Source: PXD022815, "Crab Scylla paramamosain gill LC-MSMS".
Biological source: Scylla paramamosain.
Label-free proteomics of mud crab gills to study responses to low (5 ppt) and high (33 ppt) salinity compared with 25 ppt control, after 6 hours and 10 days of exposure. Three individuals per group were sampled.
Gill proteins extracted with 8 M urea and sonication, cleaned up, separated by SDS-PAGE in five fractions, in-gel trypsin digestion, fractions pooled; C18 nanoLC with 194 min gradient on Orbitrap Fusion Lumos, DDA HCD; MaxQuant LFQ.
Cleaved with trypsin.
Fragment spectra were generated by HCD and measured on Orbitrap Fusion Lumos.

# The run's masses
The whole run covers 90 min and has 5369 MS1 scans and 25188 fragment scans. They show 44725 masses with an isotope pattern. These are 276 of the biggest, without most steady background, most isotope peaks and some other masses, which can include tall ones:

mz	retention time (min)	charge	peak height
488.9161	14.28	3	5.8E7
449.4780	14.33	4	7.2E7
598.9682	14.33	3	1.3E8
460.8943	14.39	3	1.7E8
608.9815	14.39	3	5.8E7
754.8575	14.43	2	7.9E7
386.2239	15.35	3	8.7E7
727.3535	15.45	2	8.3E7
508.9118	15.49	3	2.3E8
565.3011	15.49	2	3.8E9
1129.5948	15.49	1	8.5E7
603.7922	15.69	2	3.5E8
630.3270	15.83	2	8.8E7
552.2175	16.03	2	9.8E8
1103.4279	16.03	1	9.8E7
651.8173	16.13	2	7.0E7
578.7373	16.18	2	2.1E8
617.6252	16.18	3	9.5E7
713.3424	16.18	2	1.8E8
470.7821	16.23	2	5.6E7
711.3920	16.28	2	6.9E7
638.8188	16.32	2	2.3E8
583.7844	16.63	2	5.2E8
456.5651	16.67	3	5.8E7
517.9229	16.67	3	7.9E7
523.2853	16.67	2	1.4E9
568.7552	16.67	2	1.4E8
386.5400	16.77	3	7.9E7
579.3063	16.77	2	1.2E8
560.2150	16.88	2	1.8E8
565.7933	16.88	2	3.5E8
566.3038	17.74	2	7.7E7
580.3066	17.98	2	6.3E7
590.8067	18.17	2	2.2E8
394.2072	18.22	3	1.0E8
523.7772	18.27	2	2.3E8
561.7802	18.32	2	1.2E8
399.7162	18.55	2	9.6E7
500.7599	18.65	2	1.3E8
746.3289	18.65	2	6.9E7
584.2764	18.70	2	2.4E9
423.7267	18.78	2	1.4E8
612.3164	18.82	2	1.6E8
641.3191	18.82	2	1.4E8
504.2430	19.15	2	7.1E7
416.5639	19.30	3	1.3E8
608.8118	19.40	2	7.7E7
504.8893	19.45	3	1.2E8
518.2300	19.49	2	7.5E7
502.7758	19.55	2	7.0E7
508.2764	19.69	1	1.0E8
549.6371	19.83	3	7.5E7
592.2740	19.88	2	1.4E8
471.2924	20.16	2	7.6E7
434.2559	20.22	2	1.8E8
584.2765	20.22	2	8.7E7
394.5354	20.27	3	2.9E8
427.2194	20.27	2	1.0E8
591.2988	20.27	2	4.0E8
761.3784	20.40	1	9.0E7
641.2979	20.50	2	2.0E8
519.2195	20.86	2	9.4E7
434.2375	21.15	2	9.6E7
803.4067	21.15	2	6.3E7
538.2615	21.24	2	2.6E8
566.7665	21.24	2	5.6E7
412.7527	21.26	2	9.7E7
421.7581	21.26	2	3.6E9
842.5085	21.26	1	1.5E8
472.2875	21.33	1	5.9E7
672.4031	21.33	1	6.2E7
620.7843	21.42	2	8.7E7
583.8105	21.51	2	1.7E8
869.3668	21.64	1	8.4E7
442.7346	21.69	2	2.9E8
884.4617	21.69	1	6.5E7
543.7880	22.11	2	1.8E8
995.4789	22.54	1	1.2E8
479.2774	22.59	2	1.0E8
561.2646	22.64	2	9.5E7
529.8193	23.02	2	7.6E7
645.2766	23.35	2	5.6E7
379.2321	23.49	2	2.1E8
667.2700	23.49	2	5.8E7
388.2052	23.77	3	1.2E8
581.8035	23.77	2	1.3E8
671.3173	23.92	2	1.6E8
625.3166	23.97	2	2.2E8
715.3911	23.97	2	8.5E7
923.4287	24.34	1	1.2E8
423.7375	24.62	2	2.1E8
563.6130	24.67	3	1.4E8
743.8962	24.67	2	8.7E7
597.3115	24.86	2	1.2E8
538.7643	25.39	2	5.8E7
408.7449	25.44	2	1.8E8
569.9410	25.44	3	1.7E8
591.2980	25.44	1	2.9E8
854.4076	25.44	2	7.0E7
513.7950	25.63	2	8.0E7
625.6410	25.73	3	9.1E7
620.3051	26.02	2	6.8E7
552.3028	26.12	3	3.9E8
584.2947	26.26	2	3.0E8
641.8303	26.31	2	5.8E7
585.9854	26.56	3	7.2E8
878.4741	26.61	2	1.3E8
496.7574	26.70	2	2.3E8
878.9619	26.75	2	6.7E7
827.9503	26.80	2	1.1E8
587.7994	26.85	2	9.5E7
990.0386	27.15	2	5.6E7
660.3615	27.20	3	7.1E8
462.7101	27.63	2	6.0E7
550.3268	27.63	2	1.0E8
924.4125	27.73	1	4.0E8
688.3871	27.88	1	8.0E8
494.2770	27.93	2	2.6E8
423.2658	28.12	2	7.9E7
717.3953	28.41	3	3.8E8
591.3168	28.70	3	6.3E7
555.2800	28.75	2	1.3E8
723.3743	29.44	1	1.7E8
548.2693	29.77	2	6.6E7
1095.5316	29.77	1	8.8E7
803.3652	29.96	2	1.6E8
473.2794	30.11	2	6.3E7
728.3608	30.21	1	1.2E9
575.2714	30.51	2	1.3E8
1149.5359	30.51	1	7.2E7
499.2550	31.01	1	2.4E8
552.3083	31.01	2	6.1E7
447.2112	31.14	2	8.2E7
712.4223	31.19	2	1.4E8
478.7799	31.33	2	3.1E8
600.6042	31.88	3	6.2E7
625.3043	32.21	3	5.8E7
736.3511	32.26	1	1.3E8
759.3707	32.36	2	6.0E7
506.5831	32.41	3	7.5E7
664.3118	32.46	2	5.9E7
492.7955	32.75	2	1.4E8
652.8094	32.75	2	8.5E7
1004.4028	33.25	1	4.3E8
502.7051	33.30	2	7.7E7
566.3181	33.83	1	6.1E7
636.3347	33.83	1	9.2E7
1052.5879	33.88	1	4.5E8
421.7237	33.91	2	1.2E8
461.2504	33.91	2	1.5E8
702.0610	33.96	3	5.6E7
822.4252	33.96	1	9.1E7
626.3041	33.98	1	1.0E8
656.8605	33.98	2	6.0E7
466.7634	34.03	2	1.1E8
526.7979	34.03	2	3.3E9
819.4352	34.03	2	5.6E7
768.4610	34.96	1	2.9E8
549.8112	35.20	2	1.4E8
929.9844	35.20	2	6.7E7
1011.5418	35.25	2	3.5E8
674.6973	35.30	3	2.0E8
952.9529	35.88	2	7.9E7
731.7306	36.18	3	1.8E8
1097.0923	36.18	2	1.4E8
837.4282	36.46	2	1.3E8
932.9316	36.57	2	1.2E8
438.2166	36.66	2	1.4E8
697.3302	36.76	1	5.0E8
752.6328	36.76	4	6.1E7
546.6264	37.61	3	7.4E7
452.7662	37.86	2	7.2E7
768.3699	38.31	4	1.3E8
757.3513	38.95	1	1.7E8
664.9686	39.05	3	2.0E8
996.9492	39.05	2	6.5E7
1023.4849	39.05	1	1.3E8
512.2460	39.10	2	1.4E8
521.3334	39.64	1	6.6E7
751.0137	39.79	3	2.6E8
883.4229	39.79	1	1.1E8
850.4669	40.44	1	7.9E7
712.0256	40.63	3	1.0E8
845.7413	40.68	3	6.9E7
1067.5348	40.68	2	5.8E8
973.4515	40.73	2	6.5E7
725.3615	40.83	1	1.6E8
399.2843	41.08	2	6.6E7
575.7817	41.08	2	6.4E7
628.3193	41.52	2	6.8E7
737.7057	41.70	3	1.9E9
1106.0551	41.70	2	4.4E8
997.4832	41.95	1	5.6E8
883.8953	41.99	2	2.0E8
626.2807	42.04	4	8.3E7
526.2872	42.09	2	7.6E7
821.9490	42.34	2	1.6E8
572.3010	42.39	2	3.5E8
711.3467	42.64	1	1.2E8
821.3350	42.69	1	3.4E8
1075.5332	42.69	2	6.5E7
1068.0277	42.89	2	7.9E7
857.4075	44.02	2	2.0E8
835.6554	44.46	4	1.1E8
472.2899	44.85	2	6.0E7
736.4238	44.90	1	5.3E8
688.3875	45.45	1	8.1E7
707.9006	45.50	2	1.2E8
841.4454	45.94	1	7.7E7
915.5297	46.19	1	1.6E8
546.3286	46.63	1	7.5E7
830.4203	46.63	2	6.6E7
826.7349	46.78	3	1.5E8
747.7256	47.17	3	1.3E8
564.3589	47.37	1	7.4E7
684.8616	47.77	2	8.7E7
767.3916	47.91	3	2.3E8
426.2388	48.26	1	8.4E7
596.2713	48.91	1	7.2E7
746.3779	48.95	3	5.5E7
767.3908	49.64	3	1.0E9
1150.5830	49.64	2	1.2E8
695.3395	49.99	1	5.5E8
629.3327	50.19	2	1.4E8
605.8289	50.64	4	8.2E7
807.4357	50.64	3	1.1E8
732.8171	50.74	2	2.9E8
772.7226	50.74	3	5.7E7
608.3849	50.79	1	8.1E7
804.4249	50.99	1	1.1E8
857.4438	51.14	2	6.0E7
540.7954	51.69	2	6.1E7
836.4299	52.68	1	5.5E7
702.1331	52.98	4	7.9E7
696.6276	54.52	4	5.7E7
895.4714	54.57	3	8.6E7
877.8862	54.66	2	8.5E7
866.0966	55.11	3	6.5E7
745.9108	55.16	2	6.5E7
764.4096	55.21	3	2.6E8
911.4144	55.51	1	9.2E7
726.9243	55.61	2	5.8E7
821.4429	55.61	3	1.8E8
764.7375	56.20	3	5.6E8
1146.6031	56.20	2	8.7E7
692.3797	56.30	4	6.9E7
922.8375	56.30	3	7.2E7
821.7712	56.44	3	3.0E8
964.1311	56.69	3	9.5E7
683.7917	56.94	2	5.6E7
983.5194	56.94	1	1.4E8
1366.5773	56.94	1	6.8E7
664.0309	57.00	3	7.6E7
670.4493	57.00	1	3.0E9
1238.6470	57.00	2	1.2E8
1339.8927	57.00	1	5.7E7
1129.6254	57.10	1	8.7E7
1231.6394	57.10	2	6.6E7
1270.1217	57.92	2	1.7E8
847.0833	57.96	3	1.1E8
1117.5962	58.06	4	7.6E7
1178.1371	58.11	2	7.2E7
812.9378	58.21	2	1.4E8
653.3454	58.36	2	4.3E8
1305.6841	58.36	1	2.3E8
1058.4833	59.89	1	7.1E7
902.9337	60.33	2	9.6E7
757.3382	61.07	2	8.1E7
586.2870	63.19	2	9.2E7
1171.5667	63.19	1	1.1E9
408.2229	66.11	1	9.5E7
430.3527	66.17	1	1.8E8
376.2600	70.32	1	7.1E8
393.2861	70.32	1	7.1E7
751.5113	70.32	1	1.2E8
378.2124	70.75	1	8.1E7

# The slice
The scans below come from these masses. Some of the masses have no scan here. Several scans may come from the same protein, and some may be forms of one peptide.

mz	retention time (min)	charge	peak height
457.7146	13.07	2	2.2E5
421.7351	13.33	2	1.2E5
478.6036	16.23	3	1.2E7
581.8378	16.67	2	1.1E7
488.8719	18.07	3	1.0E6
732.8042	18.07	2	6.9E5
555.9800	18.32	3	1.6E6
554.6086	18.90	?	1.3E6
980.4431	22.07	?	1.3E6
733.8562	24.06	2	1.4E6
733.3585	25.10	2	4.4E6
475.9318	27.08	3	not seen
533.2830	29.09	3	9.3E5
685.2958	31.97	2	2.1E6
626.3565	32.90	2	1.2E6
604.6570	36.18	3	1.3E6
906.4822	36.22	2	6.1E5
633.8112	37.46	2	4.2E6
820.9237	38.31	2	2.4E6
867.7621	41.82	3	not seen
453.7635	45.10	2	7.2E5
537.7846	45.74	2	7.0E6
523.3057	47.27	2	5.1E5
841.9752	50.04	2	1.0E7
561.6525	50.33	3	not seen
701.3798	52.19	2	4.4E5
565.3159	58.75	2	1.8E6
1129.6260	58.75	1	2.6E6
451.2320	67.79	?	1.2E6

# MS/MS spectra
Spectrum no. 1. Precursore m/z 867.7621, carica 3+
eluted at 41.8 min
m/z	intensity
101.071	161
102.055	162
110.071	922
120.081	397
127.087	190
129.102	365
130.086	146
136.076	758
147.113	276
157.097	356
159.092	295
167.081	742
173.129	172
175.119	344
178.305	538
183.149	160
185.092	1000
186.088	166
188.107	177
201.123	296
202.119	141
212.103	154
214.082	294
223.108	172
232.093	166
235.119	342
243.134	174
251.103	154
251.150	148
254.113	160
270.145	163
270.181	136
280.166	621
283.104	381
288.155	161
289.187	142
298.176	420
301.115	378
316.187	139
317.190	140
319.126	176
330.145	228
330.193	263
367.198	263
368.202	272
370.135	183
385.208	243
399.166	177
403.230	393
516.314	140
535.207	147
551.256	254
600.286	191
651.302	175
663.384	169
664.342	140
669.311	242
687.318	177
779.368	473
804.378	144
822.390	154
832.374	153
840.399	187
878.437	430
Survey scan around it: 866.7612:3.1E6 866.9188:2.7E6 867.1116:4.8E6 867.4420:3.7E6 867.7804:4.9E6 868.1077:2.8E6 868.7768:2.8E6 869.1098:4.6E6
Annotation: none made
Leading candidate: unidentified

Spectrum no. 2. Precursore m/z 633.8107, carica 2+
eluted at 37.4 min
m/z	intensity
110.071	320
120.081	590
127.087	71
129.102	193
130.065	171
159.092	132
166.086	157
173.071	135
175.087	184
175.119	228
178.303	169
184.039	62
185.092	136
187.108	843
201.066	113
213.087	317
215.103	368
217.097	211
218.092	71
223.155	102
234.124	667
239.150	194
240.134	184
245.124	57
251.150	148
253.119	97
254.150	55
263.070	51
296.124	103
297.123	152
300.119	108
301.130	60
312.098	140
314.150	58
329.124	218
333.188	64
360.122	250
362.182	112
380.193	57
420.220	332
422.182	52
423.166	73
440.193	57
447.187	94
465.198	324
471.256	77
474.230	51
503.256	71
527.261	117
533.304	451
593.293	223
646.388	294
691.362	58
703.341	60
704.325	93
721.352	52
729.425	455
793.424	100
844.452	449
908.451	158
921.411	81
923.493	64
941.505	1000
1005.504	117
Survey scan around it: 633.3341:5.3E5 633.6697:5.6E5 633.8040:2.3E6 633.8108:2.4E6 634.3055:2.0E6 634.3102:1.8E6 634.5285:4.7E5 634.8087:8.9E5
Annotation: 120.081: F immonium, 175.119: y1, 234.124: a2, 245.124: y2-NH3, 333.188: y3, 360.122: int. PDM(ox), 420.220: y4, 471.256: y9-CH4SO(2+), 503.256: y9(2+), 533.304: y5, 646.388: y6, 729.425: y7-CH4SO, 793.424: y7, 844.452: y8-CH4SO, 908.451: y8, 941.505: y9-CH4SO, 1005.504: y9
Leading candidate: NFPDM(ox)ILSASR
How sure: 99%
From: Small ribosomal subunit protein RACK1 (O3P69_009504, A0A068CA57)

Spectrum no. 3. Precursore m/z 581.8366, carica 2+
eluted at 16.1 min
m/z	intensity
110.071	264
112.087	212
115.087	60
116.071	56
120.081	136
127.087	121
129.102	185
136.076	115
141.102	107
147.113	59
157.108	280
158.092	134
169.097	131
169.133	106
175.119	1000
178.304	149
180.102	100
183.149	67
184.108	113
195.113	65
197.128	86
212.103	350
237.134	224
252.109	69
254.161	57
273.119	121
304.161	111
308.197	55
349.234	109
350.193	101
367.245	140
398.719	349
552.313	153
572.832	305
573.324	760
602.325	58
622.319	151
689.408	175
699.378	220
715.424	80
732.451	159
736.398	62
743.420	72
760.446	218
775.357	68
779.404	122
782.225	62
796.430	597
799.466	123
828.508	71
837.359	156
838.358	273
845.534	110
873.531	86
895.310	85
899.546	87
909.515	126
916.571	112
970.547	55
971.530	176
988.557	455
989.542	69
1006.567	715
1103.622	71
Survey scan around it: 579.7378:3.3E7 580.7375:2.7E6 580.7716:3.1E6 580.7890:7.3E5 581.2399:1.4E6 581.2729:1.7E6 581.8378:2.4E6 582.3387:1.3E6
Annotation: 112.087: R-NH3 immonium, 141.102: int. PA-CO, 157.108: y1-H2O, 158.092: y1-NH3, 169.097: int. PA, 175.119: y1, 195.113: int. PP, 237.134: b2-NH3, 254.161: b2, 273.119: y2-NH3, 308.197: int. PLP, 349.234: b3-H2O, 350.193: y7(2+), 367.245: b3, 398.719: y8(2+), 572.832: p-H2O(2+), 573.324: p-NH3(2+), 602.325: y6, 689.408: b7, 699.378: y7, 732.451: a8, 743.420: b8-NH3, 760.446: b8, 779.404: y8-NH3, 796.430: y8, 845.534: a9, 873.531: b9, 909.515: y9, 970.547: b10-H2O, 971.530: b10-NH3, 988.557: b10, 989.542: y10-NH3, 1006.567: y10
Leading candidate: RPLPPAGALDR
How sure: 99%
From: RRM domain-containing protein (O3P69_016372, A0AAW0TDX0)

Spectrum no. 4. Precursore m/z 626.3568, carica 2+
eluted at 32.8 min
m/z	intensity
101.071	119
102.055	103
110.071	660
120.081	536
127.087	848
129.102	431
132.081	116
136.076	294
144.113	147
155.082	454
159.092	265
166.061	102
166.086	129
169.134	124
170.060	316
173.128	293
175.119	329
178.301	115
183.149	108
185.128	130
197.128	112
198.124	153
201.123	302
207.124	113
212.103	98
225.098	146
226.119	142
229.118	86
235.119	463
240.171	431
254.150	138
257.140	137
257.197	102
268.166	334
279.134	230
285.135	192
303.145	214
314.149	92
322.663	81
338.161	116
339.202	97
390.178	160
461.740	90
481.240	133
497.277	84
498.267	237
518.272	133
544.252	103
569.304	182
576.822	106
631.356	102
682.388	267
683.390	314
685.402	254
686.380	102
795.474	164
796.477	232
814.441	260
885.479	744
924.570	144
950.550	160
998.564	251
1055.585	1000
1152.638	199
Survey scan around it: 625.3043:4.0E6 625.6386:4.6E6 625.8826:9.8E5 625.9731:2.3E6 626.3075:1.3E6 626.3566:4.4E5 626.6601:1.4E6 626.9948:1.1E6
Annotation: 102.055: E immonium, 169.134: a2, 197.128: b2, 254.150: b3, 268.166: int. PGL, 339.202: int. PGLA, 576.822: y11(2+), 685.402: y6, 814.441: y7, 885.479: y8, 998.564: y9, 1055.585: y10, 1152.638: y11
Leading candidate: VPGLAENRPSVL
How sure: 99%
From: RNA helicase (O3P69_009134, A0AAW0TAG5)

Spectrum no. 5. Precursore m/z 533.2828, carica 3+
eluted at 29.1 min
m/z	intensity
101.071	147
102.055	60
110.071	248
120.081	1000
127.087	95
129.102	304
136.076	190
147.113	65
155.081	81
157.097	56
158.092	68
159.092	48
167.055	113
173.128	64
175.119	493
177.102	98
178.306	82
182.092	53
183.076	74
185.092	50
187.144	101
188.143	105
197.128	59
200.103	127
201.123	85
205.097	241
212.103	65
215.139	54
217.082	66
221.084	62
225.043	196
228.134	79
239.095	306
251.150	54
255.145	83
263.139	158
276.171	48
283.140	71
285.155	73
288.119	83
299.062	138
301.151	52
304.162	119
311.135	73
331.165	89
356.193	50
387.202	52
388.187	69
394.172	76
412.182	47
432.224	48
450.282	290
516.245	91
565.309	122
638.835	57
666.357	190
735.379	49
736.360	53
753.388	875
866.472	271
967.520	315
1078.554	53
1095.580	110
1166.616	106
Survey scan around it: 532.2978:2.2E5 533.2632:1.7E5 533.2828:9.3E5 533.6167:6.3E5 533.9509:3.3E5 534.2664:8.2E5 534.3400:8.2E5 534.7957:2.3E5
Annotation: 101.071: Q immonium, 120.081: F immonium, 129.102: int. GV-CO, 157.097: int. GV, 158.092: y1-NH3, 173.128: int. IS-CO, 175.119: y1, 177.102: a2, 187.144: int. TI-CO, 197.128: int. TI-H2O, 200.103: int. QA, 201.123: int. IS, 205.097: b2, 215.139: int. TI, 217.082: int. TD, 228.134: int. VQ, 276.171: a3, 283.140: int. AQT-H2O, 285.155: int. GVQ, 301.151: int. AQT, 304.162: b3, 356.193: int. GVQA, 432.224: b4, 450.282: y3, 565.309: y4, 638.835: y11-H2O(2+), 666.357: y5, 735.379: y6-H2O, 736.360: y6-NH3, 753.388: y6, 866.472: y7, 967.520: y8, 1078.554: y9-NH3, 1095.580: y9, 1166.616: y10
Leading candidate: FGVQAQTISTDFKR
How sure: 99%
From: Proteasome subunit beta (O3P69_020553, A0AAW0TMS4)

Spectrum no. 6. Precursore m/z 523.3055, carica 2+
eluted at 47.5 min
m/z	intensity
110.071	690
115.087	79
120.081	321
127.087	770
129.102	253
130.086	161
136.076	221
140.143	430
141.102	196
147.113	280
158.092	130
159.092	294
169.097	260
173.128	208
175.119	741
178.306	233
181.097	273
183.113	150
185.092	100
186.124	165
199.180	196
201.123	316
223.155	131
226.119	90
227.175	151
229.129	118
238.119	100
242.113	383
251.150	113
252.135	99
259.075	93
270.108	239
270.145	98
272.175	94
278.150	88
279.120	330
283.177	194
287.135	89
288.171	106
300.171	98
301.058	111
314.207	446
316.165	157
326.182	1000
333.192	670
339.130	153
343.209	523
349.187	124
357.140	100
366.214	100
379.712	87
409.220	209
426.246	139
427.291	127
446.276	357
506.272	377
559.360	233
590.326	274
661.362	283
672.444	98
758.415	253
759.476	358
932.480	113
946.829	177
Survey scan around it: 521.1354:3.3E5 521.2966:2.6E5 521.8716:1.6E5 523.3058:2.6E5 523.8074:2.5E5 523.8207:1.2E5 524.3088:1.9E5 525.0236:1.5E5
Annotation: 129.102: y1-H2O, 130.086: y1-NH3, 147.113: y1, 159.092: W immonium, 270.108: b2-NH3, 287.135: b2, 316.165: y2-NH3, 333.192: y2, 357.140: b3-NH3, 446.276: y3, 559.360: y4, 672.444: y5, 759.476: y6
Leading candidate: DK(carb)SLILWK
How sure: 90%
From: Small ribosomal subunit protein RACK1 (O3P69_009504, A0A068CA57)

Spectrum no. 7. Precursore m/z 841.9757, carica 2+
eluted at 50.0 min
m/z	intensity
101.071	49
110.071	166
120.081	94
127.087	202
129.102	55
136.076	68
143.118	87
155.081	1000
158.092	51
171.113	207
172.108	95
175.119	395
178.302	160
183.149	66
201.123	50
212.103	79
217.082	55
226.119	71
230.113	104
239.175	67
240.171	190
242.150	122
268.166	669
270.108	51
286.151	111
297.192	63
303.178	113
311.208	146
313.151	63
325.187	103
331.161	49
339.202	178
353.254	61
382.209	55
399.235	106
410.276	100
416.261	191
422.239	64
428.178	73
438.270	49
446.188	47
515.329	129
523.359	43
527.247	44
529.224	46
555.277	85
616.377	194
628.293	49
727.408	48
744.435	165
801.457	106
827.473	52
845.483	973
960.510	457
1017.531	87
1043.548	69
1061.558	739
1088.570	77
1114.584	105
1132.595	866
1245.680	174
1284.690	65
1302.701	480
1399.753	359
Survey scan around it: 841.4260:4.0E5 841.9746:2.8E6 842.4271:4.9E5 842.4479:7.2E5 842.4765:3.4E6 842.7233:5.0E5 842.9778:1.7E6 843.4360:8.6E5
Annotation: 101.071: Q immonium, 127.087: int. PG-CO, 143.118: a2, 155.081: int. PG, 158.092: y1-NH3, 171.113: b2, 175.119: y1, 201.123: int. TV, 212.103: int. TQ-H2O, 217.082: int. TD, 230.113: int. TQ, 242.150: int. LQ, 268.166: int. GLP, 286.151: y2-NH3, 303.178: y2, 313.151: int. TQT-H2O, 325.187: int. GLPG, 331.161: int. TQT, 339.202: int. PGLA, 399.235: y3-NH3, 410.276: a5, 416.261: y3, 438.270: b5, 446.188: int. TDTQ, 515.329: y4, 555.277: int. PGLATD, 616.377: y5, 727.408: y6-NH3, 744.435: y6, 827.473: y7-H2O, 845.483: y7, 960.510: y8, 1043.548: y9-H2O, 1061.558: y9, 1114.584: y10-H2O, 1132.595: y10, 1245.680: y11, 1284.690: y12-H2O, 1302.701: y12, 1399.753: y13
Leading candidate: IGLPGLATDTQTVLQR
How sure: 99%
From: Proteasome subunit beta (O3P69_020553, A0AAW0TMS4)

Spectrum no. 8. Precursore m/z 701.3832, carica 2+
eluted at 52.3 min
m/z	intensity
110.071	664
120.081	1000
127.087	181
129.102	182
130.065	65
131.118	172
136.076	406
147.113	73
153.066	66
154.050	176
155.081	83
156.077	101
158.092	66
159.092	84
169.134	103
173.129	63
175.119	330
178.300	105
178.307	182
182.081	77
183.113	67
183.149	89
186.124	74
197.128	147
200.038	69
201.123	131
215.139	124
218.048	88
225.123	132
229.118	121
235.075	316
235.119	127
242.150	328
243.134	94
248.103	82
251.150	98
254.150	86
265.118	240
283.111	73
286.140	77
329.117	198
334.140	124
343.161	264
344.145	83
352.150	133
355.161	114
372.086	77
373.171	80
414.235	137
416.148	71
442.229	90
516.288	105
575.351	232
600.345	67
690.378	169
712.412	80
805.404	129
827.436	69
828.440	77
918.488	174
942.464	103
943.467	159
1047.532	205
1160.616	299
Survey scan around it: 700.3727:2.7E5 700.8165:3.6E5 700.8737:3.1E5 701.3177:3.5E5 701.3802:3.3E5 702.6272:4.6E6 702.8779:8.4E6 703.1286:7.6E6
Annotation: 158.092: y1-NH3, 175.119: y1, 225.123: b2-NH3, 242.150: b2, 344.145: int. LDD, 575.351: y5, 690.378: y6, 805.404: y7, 918.488: y8, 1047.532: y9, 1160.616: y10
Leading candidate: LQIELDDLVSTR
How sure: 99%
From: Myosin motor domain-containing protein (O3P69_018921, A0AAW0SHC1)

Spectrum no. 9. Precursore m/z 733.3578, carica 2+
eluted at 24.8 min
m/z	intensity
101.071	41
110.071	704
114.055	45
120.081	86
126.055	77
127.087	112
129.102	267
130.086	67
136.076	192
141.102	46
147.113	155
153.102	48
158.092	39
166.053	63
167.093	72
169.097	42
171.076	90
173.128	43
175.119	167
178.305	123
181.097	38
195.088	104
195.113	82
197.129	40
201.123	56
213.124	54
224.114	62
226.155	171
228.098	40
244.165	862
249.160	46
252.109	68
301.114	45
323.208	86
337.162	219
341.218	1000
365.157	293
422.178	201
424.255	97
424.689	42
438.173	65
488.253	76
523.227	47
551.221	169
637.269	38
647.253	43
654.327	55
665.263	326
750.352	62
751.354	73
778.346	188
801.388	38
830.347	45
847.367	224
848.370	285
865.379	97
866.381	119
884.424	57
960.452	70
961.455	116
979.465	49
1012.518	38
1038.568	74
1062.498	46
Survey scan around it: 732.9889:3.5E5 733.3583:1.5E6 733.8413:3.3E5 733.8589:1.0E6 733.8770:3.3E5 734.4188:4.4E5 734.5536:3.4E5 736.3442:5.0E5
Annotation: 110.071: H immonium, 114.055: b1, 129.102: y1-H2O, 130.086: y1-NH3, 147.113: y1, 167.093: int. GH-CO, 171.076: b2, 173.128: int. IS-CO, 195.088: int. GH, 195.113: int. PP, 201.123: int. IS, 226.155: y2-H2O, 228.098: b3, 244.165: y2, 252.109: int. GGH, 301.114: int. GEN, 323.208: y3-H2O, 337.162: a4, 341.218: y3, 365.157: b4, 422.178: b5, 424.255: y4-CH4SO, 438.173: int. HGEN, 488.253: y4, 523.227: a6, 551.221: b6, 637.269: a7, 647.253: b7-H2O, 665.263: b7, 750.352: a8, 778.346: b8, 847.367: b9-H2O, 865.379: b9, 960.452: b10-H2O
Leading candidate: (ac)-AGGHGENISIM(ox)PPK
How sure: 99%
From: RRM domain-containing protein (O3P69_016372, A0AAW0TDX0)

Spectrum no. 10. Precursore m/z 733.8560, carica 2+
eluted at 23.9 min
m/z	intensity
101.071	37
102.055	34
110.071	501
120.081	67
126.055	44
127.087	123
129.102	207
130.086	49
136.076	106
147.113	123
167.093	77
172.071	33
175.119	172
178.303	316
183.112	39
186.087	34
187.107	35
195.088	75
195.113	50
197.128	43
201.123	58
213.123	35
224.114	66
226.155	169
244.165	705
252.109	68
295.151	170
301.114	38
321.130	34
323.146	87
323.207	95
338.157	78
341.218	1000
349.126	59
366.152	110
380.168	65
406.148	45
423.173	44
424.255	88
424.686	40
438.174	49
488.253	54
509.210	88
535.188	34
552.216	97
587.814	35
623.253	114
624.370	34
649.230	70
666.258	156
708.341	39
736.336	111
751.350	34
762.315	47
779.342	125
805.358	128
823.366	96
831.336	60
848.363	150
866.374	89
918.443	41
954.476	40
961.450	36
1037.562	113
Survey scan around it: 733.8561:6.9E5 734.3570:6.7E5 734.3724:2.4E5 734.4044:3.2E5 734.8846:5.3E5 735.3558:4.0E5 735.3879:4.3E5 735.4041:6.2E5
Relative to scan 9, the neutral mass is about 1.00 Da heavier. Recurring here: that scan's y1, y2, y3 and y4. Shifted by that mass: scan 9's b2 to 172.071, b4 to 366.152, b5 to 423.173, b6 to 552.216, b7 to 666.258.
Annotation: 102.055: E immonium, 110.071: H immonium, 129.102: y1-H2O, 130.086: y1-NH3, 147.113: y1, 167.093: int. GH-CO, 172.071: b2, 183.112: int. IS-H2O, 195.088: int. GH, 195.113: int. PP, 201.123: int. IS, 226.155: y2-H2O, 244.165: y2, 252.109: int. GGH, 301.114: int. GEN, 323.207: y3-H2O, 338.157: a4, 341.218: y3, 366.152: b4, 423.173: b5, 424.255: y4-CH4SO, 424.686: b9-H2O(2+), 438.174: int. HGEN, 488.253: y4, 552.216: b6, 624.370: y6-CH4SO, 649.230: b7-NH3, 666.258: b7, 751.350: a8, 762.315: b8-NH3, 779.342: b8, 848.363: b9-H2O, 866.374: b9, 961.450: b10-H2O, 1037.562: y10-CH4SO
Leading candidate: (carb)-AGGHGENISIM(ox)PPK
How sure: 85%
Competing matches: anything else [15%]
From: RRM domain-containing protein (O3P69_016372, A0AAW0TDX0)

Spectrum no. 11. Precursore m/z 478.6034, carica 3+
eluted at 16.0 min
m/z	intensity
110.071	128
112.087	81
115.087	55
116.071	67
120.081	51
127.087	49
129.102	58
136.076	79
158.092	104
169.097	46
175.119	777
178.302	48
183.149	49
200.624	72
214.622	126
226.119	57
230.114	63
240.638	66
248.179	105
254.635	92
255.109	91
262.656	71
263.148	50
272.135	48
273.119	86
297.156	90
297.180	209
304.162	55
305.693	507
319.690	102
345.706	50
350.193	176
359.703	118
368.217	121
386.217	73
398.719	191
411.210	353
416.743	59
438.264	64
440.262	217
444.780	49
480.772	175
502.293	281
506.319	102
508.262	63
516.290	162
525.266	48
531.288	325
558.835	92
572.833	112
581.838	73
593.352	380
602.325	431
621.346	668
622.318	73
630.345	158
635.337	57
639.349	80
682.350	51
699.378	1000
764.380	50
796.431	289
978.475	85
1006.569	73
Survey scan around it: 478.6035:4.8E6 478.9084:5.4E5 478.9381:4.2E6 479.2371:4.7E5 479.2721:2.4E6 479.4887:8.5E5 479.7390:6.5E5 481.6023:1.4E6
Compared with scan 3, this peptide measures about 271.13 Da heavier. Shared peaks include scan 3's y1, y6, y7, y7(2+), y8, y8(2+) and y10.
Annotation: 112.087: R-NH3 immonium, 158.092: y1-NH3, 169.097: int. PA, 175.119: y1, 214.622: b3(2+), 226.119: int. PAG, 254.635: b4-NH3(2+), 255.109: b2-NH3, 263.148: b4(2+), 272.135: b2, 273.119: y2-NH3, 297.156: int. PAGA, 319.690: b5(2+), 350.193: y7(2+), 359.703: b6-NH3(2+), 368.217: b6(2+), 398.719: y8(2+), 411.210: b3-NH3, 416.743: b7(2+), 440.262: y12(3+), 480.772: b9(2+), 508.262: b4-NH3, 516.290: b10(2+), 525.266: int. PAGALD, 531.288: y5, 572.833: b11(2+), 581.838: y11(2+), 602.325: y6, 621.346: b5-NH3, 630.345: b12(2+), 682.350: y7-NH3, 699.378: y7, 796.431: y8, 1006.569: y10
Leading candidate: DRRPLPPAGALDR
How sure: 99%
From: RRM domain-containing protein (O3P69_016372, A0AAW0TDX0)

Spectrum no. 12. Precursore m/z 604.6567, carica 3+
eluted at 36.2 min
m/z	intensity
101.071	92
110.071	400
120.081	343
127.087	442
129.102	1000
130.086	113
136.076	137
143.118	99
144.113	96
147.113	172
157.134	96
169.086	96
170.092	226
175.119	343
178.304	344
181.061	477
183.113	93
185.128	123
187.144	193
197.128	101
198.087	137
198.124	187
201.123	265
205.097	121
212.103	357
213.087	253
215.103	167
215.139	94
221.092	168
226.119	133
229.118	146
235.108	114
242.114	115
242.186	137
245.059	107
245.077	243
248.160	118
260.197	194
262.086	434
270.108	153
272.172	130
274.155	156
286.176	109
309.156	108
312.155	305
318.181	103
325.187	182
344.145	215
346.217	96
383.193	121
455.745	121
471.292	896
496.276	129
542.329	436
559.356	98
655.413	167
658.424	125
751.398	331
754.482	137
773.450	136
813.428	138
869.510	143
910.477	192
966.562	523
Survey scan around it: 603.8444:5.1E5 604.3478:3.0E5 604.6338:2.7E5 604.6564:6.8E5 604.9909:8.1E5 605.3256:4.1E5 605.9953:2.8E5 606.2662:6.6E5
Annotation: 129.102: y1-H2O, 130.086: y1-NH3, 147.113: y1, 198.087: b2-CH4SO, 242.186: y2-H2O, 245.059: b2-NH3, 260.197: y2, 262.086: b2, 312.155: int. PDV, 325.187: int. PNL, 344.145: int. VDE, 471.292: y4, 496.276: int. PDVIA, 542.329: y5, 655.413: y6, 754.482: y7, 869.510: y8, 966.562: y9
Leading candidate: NM(ox)VDELKPDVIAPNLK
How sure: 99%
From: Small ribosomal subunit protein RACK1 (O3P69_009504, A0A068CA57)

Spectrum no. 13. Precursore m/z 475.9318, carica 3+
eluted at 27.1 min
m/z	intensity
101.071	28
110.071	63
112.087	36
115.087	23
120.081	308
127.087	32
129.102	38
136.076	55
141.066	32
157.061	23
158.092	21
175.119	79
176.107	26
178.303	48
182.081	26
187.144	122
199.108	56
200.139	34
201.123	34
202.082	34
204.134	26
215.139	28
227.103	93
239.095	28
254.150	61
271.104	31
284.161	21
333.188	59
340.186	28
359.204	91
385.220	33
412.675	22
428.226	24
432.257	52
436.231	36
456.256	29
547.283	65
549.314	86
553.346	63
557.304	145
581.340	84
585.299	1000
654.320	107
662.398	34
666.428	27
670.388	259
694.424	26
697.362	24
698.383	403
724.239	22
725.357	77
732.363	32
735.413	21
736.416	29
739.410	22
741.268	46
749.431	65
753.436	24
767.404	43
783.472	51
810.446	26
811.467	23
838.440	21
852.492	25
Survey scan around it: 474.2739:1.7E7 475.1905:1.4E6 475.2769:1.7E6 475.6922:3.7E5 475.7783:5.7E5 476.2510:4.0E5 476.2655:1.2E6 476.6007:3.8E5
Annotation: 101.071: Q immonium, 112.087: R-NH3 immonium, 158.092: y1-NH3, 175.119: y1, 201.123: a2, 333.188: y3, 385.220: b3, 432.257: y4, 547.283: y5, 553.346: a5, 581.340: b5, 666.428: a6, 694.424: b6, 732.363: y7
Leading candidate: DLRPVLGQDVSAR
How sure: 90%
From: RNA helicase (O3P69_009134, A0AAW0TAG5)

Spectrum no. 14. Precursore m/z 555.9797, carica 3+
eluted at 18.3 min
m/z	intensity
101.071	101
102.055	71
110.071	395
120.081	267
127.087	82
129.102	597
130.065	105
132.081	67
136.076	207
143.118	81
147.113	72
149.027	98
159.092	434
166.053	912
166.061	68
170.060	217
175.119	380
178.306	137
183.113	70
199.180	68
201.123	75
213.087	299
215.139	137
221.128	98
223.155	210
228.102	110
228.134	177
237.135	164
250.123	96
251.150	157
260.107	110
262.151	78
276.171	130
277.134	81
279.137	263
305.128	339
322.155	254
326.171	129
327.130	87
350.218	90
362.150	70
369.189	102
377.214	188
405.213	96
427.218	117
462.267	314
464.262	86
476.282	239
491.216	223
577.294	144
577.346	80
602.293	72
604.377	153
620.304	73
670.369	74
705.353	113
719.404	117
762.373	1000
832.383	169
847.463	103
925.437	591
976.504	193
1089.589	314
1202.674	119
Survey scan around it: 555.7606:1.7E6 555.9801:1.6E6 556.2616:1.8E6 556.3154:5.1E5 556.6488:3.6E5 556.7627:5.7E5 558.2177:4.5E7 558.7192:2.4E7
Annotation: 101.071: a2, 102.055: E immonium, 110.071: H immonium, 175.119: y1, 228.134: b3, 350.218: int. VHI, 377.214: y3, 464.262: b5, 476.282: y4, 577.346: b6, 604.377: y5, 670.369: y11(2+), 719.404: y6, 847.463: y7, 976.504: y8, 1089.589: y9, 1202.674: y10
Leading candidate: GAVVHIIEQDKVTTR
How sure: 99%
From: Proteasome subunit beta (O3P69_020553, A0AAW0TMS4)

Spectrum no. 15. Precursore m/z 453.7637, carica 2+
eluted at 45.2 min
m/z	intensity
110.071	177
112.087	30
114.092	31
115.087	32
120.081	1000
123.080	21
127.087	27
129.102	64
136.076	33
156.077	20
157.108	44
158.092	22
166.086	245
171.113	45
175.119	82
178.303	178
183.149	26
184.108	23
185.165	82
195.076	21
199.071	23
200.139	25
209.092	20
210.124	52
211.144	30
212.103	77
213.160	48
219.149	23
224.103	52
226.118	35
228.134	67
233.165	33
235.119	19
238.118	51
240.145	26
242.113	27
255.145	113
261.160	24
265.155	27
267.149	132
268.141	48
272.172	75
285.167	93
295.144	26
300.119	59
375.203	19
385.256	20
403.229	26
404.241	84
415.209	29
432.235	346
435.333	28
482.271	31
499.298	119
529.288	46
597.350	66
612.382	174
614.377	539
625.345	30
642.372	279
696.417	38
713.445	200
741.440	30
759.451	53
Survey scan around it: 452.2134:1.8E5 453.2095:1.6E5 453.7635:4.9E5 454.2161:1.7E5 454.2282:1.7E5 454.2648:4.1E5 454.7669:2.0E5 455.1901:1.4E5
Annotation: 112.087: R-NH3 immonium, 120.081: F immonium, 166.086: y1, 183.149: int. PL-CO, 185.165: int. LV-CO, 211.144: int. PL, 213.160: int. LV, 265.155: y2, 268.141: b2-NH3, 285.167: b2, 404.241: a3, 415.209: b3-NH3, 432.235: b3, 529.288: b4, 614.377: a5, 625.345: b5-NH3, 642.372: b5, 713.445: a6, 741.440: b6
Leading candidate: RQFPLVF
How sure: 95%
From: RNA helicase (O3P69_009134, A0AAW0TAG5)

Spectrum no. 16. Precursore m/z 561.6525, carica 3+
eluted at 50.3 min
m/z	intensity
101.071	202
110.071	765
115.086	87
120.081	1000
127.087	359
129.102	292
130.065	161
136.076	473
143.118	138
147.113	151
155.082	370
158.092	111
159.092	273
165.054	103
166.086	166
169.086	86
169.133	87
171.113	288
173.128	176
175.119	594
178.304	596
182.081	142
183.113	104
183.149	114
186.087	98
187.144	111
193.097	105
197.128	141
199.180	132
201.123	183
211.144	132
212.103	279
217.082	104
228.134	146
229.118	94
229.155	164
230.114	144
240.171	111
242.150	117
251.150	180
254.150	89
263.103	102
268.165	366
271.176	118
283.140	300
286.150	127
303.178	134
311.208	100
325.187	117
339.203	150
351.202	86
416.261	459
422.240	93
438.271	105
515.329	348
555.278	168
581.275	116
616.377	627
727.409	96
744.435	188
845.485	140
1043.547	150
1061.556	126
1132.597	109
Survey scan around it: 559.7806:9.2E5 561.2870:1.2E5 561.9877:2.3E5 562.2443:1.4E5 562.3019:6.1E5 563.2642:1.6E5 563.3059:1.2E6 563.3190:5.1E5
Same neutral mass as scan 7, in a different charge state and at about the same time. Shared peaks include scan 7's y2, y3, y4, y5, y6, y7, y9 and y10.
Annotation: 101.071: Q immonium, 143.118: a2, 158.092: y1-NH3, 171.113: b2, 175.119: y1, 242.150: int. GLA, 268.165: int. GLP, 286.150: y2-NH3, 303.178: y2, 325.187: int. GLPG, 339.203: int. PGLA, 416.261: y3, 438.271: b5, 515.329: y4, 555.278: int. PGLATD, 616.377: y5, 727.409: y6-NH3, 744.435: y6, 845.485: y7, 1043.547: y9-H2O, 1061.556: y9, 1132.597: y10
Leading candidate: IGLPGLATDTQTVLQR
How sure: 99%
From: Proteasome subunit beta (O3P69_020553, A0AAW0TMS4)

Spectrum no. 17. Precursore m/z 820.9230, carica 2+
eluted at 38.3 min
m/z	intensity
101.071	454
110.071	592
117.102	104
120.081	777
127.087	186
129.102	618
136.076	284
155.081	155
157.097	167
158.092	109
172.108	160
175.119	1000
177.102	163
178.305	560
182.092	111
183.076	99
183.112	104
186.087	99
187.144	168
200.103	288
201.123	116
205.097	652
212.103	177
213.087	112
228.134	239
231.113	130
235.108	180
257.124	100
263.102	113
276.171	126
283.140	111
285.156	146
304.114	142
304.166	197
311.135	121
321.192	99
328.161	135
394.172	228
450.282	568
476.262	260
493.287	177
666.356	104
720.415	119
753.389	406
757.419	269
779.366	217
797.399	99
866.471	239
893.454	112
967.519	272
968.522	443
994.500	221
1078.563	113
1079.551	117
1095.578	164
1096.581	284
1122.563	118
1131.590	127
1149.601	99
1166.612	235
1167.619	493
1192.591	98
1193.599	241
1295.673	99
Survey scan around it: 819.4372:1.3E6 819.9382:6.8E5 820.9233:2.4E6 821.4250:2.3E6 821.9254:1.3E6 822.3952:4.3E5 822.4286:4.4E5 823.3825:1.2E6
Annotation: none made
Leading candidate: unknown

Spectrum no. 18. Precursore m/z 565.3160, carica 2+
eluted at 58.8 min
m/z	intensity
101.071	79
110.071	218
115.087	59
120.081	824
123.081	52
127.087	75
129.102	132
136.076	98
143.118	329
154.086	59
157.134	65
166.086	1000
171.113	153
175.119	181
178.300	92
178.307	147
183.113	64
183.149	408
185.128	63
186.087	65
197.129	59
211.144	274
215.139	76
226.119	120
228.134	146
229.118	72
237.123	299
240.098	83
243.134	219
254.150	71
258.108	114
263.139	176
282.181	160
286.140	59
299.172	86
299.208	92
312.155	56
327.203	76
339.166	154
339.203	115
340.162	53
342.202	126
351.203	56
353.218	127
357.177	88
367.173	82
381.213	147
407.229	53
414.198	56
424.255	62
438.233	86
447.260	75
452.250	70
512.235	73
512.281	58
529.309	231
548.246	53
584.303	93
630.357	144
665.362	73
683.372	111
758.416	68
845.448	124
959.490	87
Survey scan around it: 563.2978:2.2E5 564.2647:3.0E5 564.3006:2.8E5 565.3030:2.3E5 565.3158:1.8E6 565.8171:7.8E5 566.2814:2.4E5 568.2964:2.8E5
Annotation: 101.071: Q immonium, 120.081: F immonium, 143.118: a2, 166.086: y1, 171.113: b2, 228.134: b3, 237.123: y2, 282.181: int. PIA, 286.140: int. GVE, 299.208: a4, 327.203: b4, 339.166: int. VEQ-H2O, 357.177: int. VEQ, 414.198: int. GVEQ, 438.233: b5-H2O, 447.260: y4, 584.303: b6, 665.362: b7-H2O, 683.372: b7
Leading candidate: GLGVEQVPIAF
How sure: 99%
From: RNA helicase (O3P69_009134, A0AAW0TAG5)

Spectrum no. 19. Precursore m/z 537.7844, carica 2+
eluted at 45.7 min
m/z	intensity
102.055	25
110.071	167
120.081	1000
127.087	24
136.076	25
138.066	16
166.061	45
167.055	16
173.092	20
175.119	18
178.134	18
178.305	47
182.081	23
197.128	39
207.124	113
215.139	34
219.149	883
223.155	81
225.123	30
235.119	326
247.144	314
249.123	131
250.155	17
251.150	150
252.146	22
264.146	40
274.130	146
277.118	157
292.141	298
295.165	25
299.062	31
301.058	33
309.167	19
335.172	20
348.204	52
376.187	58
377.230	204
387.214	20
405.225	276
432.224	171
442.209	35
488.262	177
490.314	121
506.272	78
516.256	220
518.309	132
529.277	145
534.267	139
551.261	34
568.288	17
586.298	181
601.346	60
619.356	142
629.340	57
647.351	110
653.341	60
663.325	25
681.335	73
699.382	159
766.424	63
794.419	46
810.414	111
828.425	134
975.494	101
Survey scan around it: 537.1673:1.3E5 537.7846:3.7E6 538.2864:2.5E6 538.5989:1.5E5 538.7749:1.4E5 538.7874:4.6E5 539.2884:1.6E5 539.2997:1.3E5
Annotation: 102.055: E immonium, 110.071: H immonium, 120.081: F immonium, 136.076: Y immonium, 182.081: y1, 207.124: int. PH-CO, 219.149: a2, 223.155: int. HL-CO, 235.119: int. PH, 247.144: b2, 249.123: int. FE-CO, 251.150: int. HL, 277.118: int. FE, 292.141: int. GPH, 295.165: y2, 348.204: int. PHL, 376.187: b3, 405.225: int. LGPH, 432.224: y3, 529.277: y4, 586.298: y5, 699.382: y6, 810.414: y7-H2O, 828.425: y7, 975.494: y8
Leading candidate: VFELGPHLY
How sure: 99%
From: Proteasome subunit beta (O3P69_020553, A0AAW0TMS4)

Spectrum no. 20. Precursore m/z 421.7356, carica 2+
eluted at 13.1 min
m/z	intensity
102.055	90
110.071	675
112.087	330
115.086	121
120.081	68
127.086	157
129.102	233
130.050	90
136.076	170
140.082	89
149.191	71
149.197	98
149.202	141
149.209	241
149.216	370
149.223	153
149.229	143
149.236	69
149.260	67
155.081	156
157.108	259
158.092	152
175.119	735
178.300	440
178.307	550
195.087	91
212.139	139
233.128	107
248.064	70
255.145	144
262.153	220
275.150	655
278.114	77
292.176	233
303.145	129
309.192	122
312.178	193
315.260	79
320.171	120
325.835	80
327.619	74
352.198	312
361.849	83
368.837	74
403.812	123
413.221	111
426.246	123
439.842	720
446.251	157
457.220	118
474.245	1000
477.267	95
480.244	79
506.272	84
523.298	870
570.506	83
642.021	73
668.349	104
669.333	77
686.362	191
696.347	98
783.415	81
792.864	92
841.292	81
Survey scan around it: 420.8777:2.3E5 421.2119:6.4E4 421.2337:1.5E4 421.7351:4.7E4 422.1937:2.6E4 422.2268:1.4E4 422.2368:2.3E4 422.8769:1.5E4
Annotation: 112.087: R-NH3 immonium, 136.076: Y immonium, 157.108: y1-H2O, 158.092: y1-NH3, 175.119: y1, 255.145: y2-NH3, 262.153: y5(2+), 292.176: a2, 303.145: b2-NH3, 320.171: b2, 352.198: y3-NH3, 413.221: p-NH3(2+), 426.246: y4, 446.251: a4, 457.220: b4-NH3, 474.245: b4, 506.272: y5-NH3, 523.298: y5, 668.349: b6, 669.333: y6-NH3, 686.362: y6
Leading candidate: RYPGPPR
How sure: 99%
From: RRM domain-containing protein (O3P69_016372, A0AAW0TDX0)

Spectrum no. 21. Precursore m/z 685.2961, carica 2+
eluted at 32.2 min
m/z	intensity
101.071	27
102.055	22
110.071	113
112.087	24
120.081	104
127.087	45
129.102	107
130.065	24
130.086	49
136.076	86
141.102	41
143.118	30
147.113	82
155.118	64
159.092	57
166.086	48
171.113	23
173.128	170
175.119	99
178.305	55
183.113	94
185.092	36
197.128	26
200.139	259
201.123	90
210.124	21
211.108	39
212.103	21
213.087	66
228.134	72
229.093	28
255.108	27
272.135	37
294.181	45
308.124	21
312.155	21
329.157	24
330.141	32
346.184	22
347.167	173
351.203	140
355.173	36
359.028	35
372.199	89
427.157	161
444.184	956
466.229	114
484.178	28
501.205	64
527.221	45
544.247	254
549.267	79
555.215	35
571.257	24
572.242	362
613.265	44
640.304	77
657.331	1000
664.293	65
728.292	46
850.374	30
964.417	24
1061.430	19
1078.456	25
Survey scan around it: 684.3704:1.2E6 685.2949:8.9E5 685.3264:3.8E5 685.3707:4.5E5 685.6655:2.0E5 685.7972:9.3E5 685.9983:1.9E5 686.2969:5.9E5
Annotation: 120.081: F immonium, 129.102: y1-H2O, 130.086: y1-NH3, 147.113: y1, 159.092: W immonium, 200.139: a2, 210.124: b2-H2O, 211.108: b2-NH3, 228.134: b2, 294.181: y2, 351.203: y3, 466.229: y4, 549.267: y5-CH4SO, 613.265: y5, 664.293: y6-CH4SO, 728.292: y6, 850.374: y7-CH4SO, 964.417: y8-CH4SO, 1078.456: y9-CH4SO
Leading candidate: NLNNWDM(ox)N(deam)GFK
How sure: 95%
From: RRM domain-containing protein (O3P69_016372, A0AAW0TDX0)

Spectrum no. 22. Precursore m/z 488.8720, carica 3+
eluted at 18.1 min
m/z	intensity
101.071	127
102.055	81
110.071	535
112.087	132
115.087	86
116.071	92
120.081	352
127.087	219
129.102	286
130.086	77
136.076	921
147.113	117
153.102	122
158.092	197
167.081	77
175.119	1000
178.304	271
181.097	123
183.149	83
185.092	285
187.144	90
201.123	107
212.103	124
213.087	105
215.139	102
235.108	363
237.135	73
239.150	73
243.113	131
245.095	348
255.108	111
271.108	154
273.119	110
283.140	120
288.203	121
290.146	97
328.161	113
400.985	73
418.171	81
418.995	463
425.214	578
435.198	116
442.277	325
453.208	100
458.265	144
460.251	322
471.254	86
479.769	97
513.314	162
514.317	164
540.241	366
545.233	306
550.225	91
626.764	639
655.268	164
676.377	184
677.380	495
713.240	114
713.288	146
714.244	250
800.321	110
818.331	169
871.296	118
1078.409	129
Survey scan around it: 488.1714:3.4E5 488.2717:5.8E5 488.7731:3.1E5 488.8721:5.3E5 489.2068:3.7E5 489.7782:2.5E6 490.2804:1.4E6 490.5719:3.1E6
Annotation: 112.087: R-NH3 immonium, 136.076: Y immonium, 158.092: y1-NH3, 175.119: y1, 185.092: a2, 213.087: b2, 273.119: y2-NH3, 290.146: y2, 435.198: y3-H2O, 453.208: y3, 540.241: y4, 545.233: y8(2+), 550.225: int. DRYD, 626.764: y9(2+), 655.268: y5, 800.321: y6-H2O, 818.331: y6
Leading candidate: DPYDRYDSYDR
How sure: 99%
From: RRM domain-containing protein (O3P69_016372, A0AAW0TDX0)

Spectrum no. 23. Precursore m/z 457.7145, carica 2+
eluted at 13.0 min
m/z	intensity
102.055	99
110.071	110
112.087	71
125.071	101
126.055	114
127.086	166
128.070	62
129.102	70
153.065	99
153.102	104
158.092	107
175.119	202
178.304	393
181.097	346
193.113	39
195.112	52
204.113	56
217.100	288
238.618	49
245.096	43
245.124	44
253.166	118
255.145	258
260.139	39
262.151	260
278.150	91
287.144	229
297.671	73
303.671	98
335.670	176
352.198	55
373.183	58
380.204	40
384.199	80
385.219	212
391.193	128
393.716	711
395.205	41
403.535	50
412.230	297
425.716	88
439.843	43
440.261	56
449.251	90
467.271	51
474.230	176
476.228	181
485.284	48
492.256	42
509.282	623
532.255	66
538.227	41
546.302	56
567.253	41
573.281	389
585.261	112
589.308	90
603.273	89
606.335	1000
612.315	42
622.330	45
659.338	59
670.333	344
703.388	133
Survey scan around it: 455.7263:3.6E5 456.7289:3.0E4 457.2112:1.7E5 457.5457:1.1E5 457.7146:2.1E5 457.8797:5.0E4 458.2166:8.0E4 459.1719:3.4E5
Annotation: 112.087: R-NH3 immonium, 158.092: y1-NH3, 175.119: y1, 181.097: b2-CH4SO, 217.100: a2, 238.618: y4(2+), 245.096: b2, 255.145: y5-CH4SO(2+), 278.150: b3-CH4SO, 287.144: y5(2+), 303.671: y6-CH4SO(2+), 335.670: y6(2+), 352.198: y7-CH4SO(2+), 384.199: y7(2+), 412.230: y4-CH4SO, 425.716: p-CH4SO(2+), 476.228: y4, 509.282: y5-CH4SO, 573.281: y5, 606.335: y6-CH4SO, 670.333: y6, 703.388: y7-CH4SO
Leading candidate: M(ox)PPPPM(ox)GR
How sure: 99%
From: RRM domain-containing protein (O3P69_016372, A0AAW0TDX0)

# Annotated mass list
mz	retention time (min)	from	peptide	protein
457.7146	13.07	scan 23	M(ox)PPPPM(ox)GR	RRM domain-containing protein (A0AAW0TDX0)
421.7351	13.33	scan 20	RYPGPPR	RRM domain-containing protein (A0AAW0TDX0)
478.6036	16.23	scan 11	DRRPLPPAGALDR	RRM domain-containing protein (A0AAW0TDX0)
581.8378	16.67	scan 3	RPLPPAGALDR	RRM domain-containing protein (A0AAW0TDX0)
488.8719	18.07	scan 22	DPYDRYDSYDR	RRM domain-containing protein (A0AAW0TDX0)
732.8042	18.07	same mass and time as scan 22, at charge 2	DPYDRYDSYDR	RRM domain-containing protein (A0AAW0TDX0)
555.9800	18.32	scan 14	GAVVHIIEQDKVTTR	Proteasome subunit beta (A0AAW0TMS4)
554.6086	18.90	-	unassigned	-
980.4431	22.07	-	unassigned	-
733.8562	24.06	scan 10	(carb)-AGGHGENISIM(ox)PPK	RRM domain-containing protein (A0AAW0TDX0)
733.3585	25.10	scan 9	(ac)-AGGHGENISIM(ox)PPK	RRM domain-containing protein (A0AAW0TDX0)
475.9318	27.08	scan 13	DLRPVLGQDVSAR	RNA helicase (A0AAW0TAG5)
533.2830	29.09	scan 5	FGVQAQTISTDFKR	Proteasome subunit beta (A0AAW0TMS4)
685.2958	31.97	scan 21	NLNNWDM(ox)N(deam)GFK	RRM domain-containing protein (A0AAW0TDX0)
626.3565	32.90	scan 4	VPGLAENRPSVL	RNA helicase (A0AAW0TAG5)
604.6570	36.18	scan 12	NM(ox)VDELKPDVIAPNLK	Small ribosomal subunit protein RACK1 (A0A068CA57)
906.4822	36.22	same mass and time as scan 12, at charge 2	NM(ox)VDELKPDVIAPNLK	Small ribosomal subunit protein RACK1 (A0A068CA57)
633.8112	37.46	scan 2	NFPDM(ox)ILSASR	Small ribosomal subunit protein RACK1 (A0A068CA57)
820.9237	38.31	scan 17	unassigned	-
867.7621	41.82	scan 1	unassigned	-
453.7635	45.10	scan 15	RQFPLVF	RNA helicase (A0AAW0TAG5)
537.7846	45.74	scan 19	VFELGPHLY	Proteasome subunit beta (A0AAW0TMS4)
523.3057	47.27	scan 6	DK(carb)SLILWK	Small ribosomal subunit protein RACK1 (A0A068CA57)
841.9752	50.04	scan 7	IGLPGLATDTQTVLQR	Proteasome subunit beta (A0AAW0TMS4)
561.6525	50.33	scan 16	IGLPGLATDTQTVLQR	Proteasome subunit beta (A0AAW0TMS4)
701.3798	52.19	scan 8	LQIELDDLVSTR	Myosin motor domain-containing protein (A0AAW0SHC1)
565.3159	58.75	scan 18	GLGVEQVPIAF	RNA helicase (A0AAW0TAG5)
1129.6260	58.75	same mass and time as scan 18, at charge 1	GLGVEQVPIAF	RNA helicase (A0AAW0TAG5)
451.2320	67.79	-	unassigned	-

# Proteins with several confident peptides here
- Scans 2, 6 and 12: 3 peptides of Small ribosomal subunit protein RACK1 (O3P69_009504, A0A068CA57). These scans cover residues 26-44 and 265-280 of its 318 residues.
- Scans 3, 9, 10, 11, 20, 21, 22 and 23: 7 peptides of RRM domain-containing protein (O3P69_016372, A0AAW0TDX0). These scans cover residues 2-15, 68-78, 157-169, 183-201 and 258-264 of its 271 residues.
- Scans 4, 13, 15 and 18: 4 peptides of RNA helicase (O3P69_009134, A0AAW0TAG5). These scans cover residues 143-153, 318-329, 691-697 and 874-886 of its 898 residues.
- Scans 5, 7, 14, 16 and 19: 4 peptides of Proteasome subunit beta (O3P69_020553, A0AAW0TMS4). These scans cover residues 64-102 and 220-234 of its 241 residues.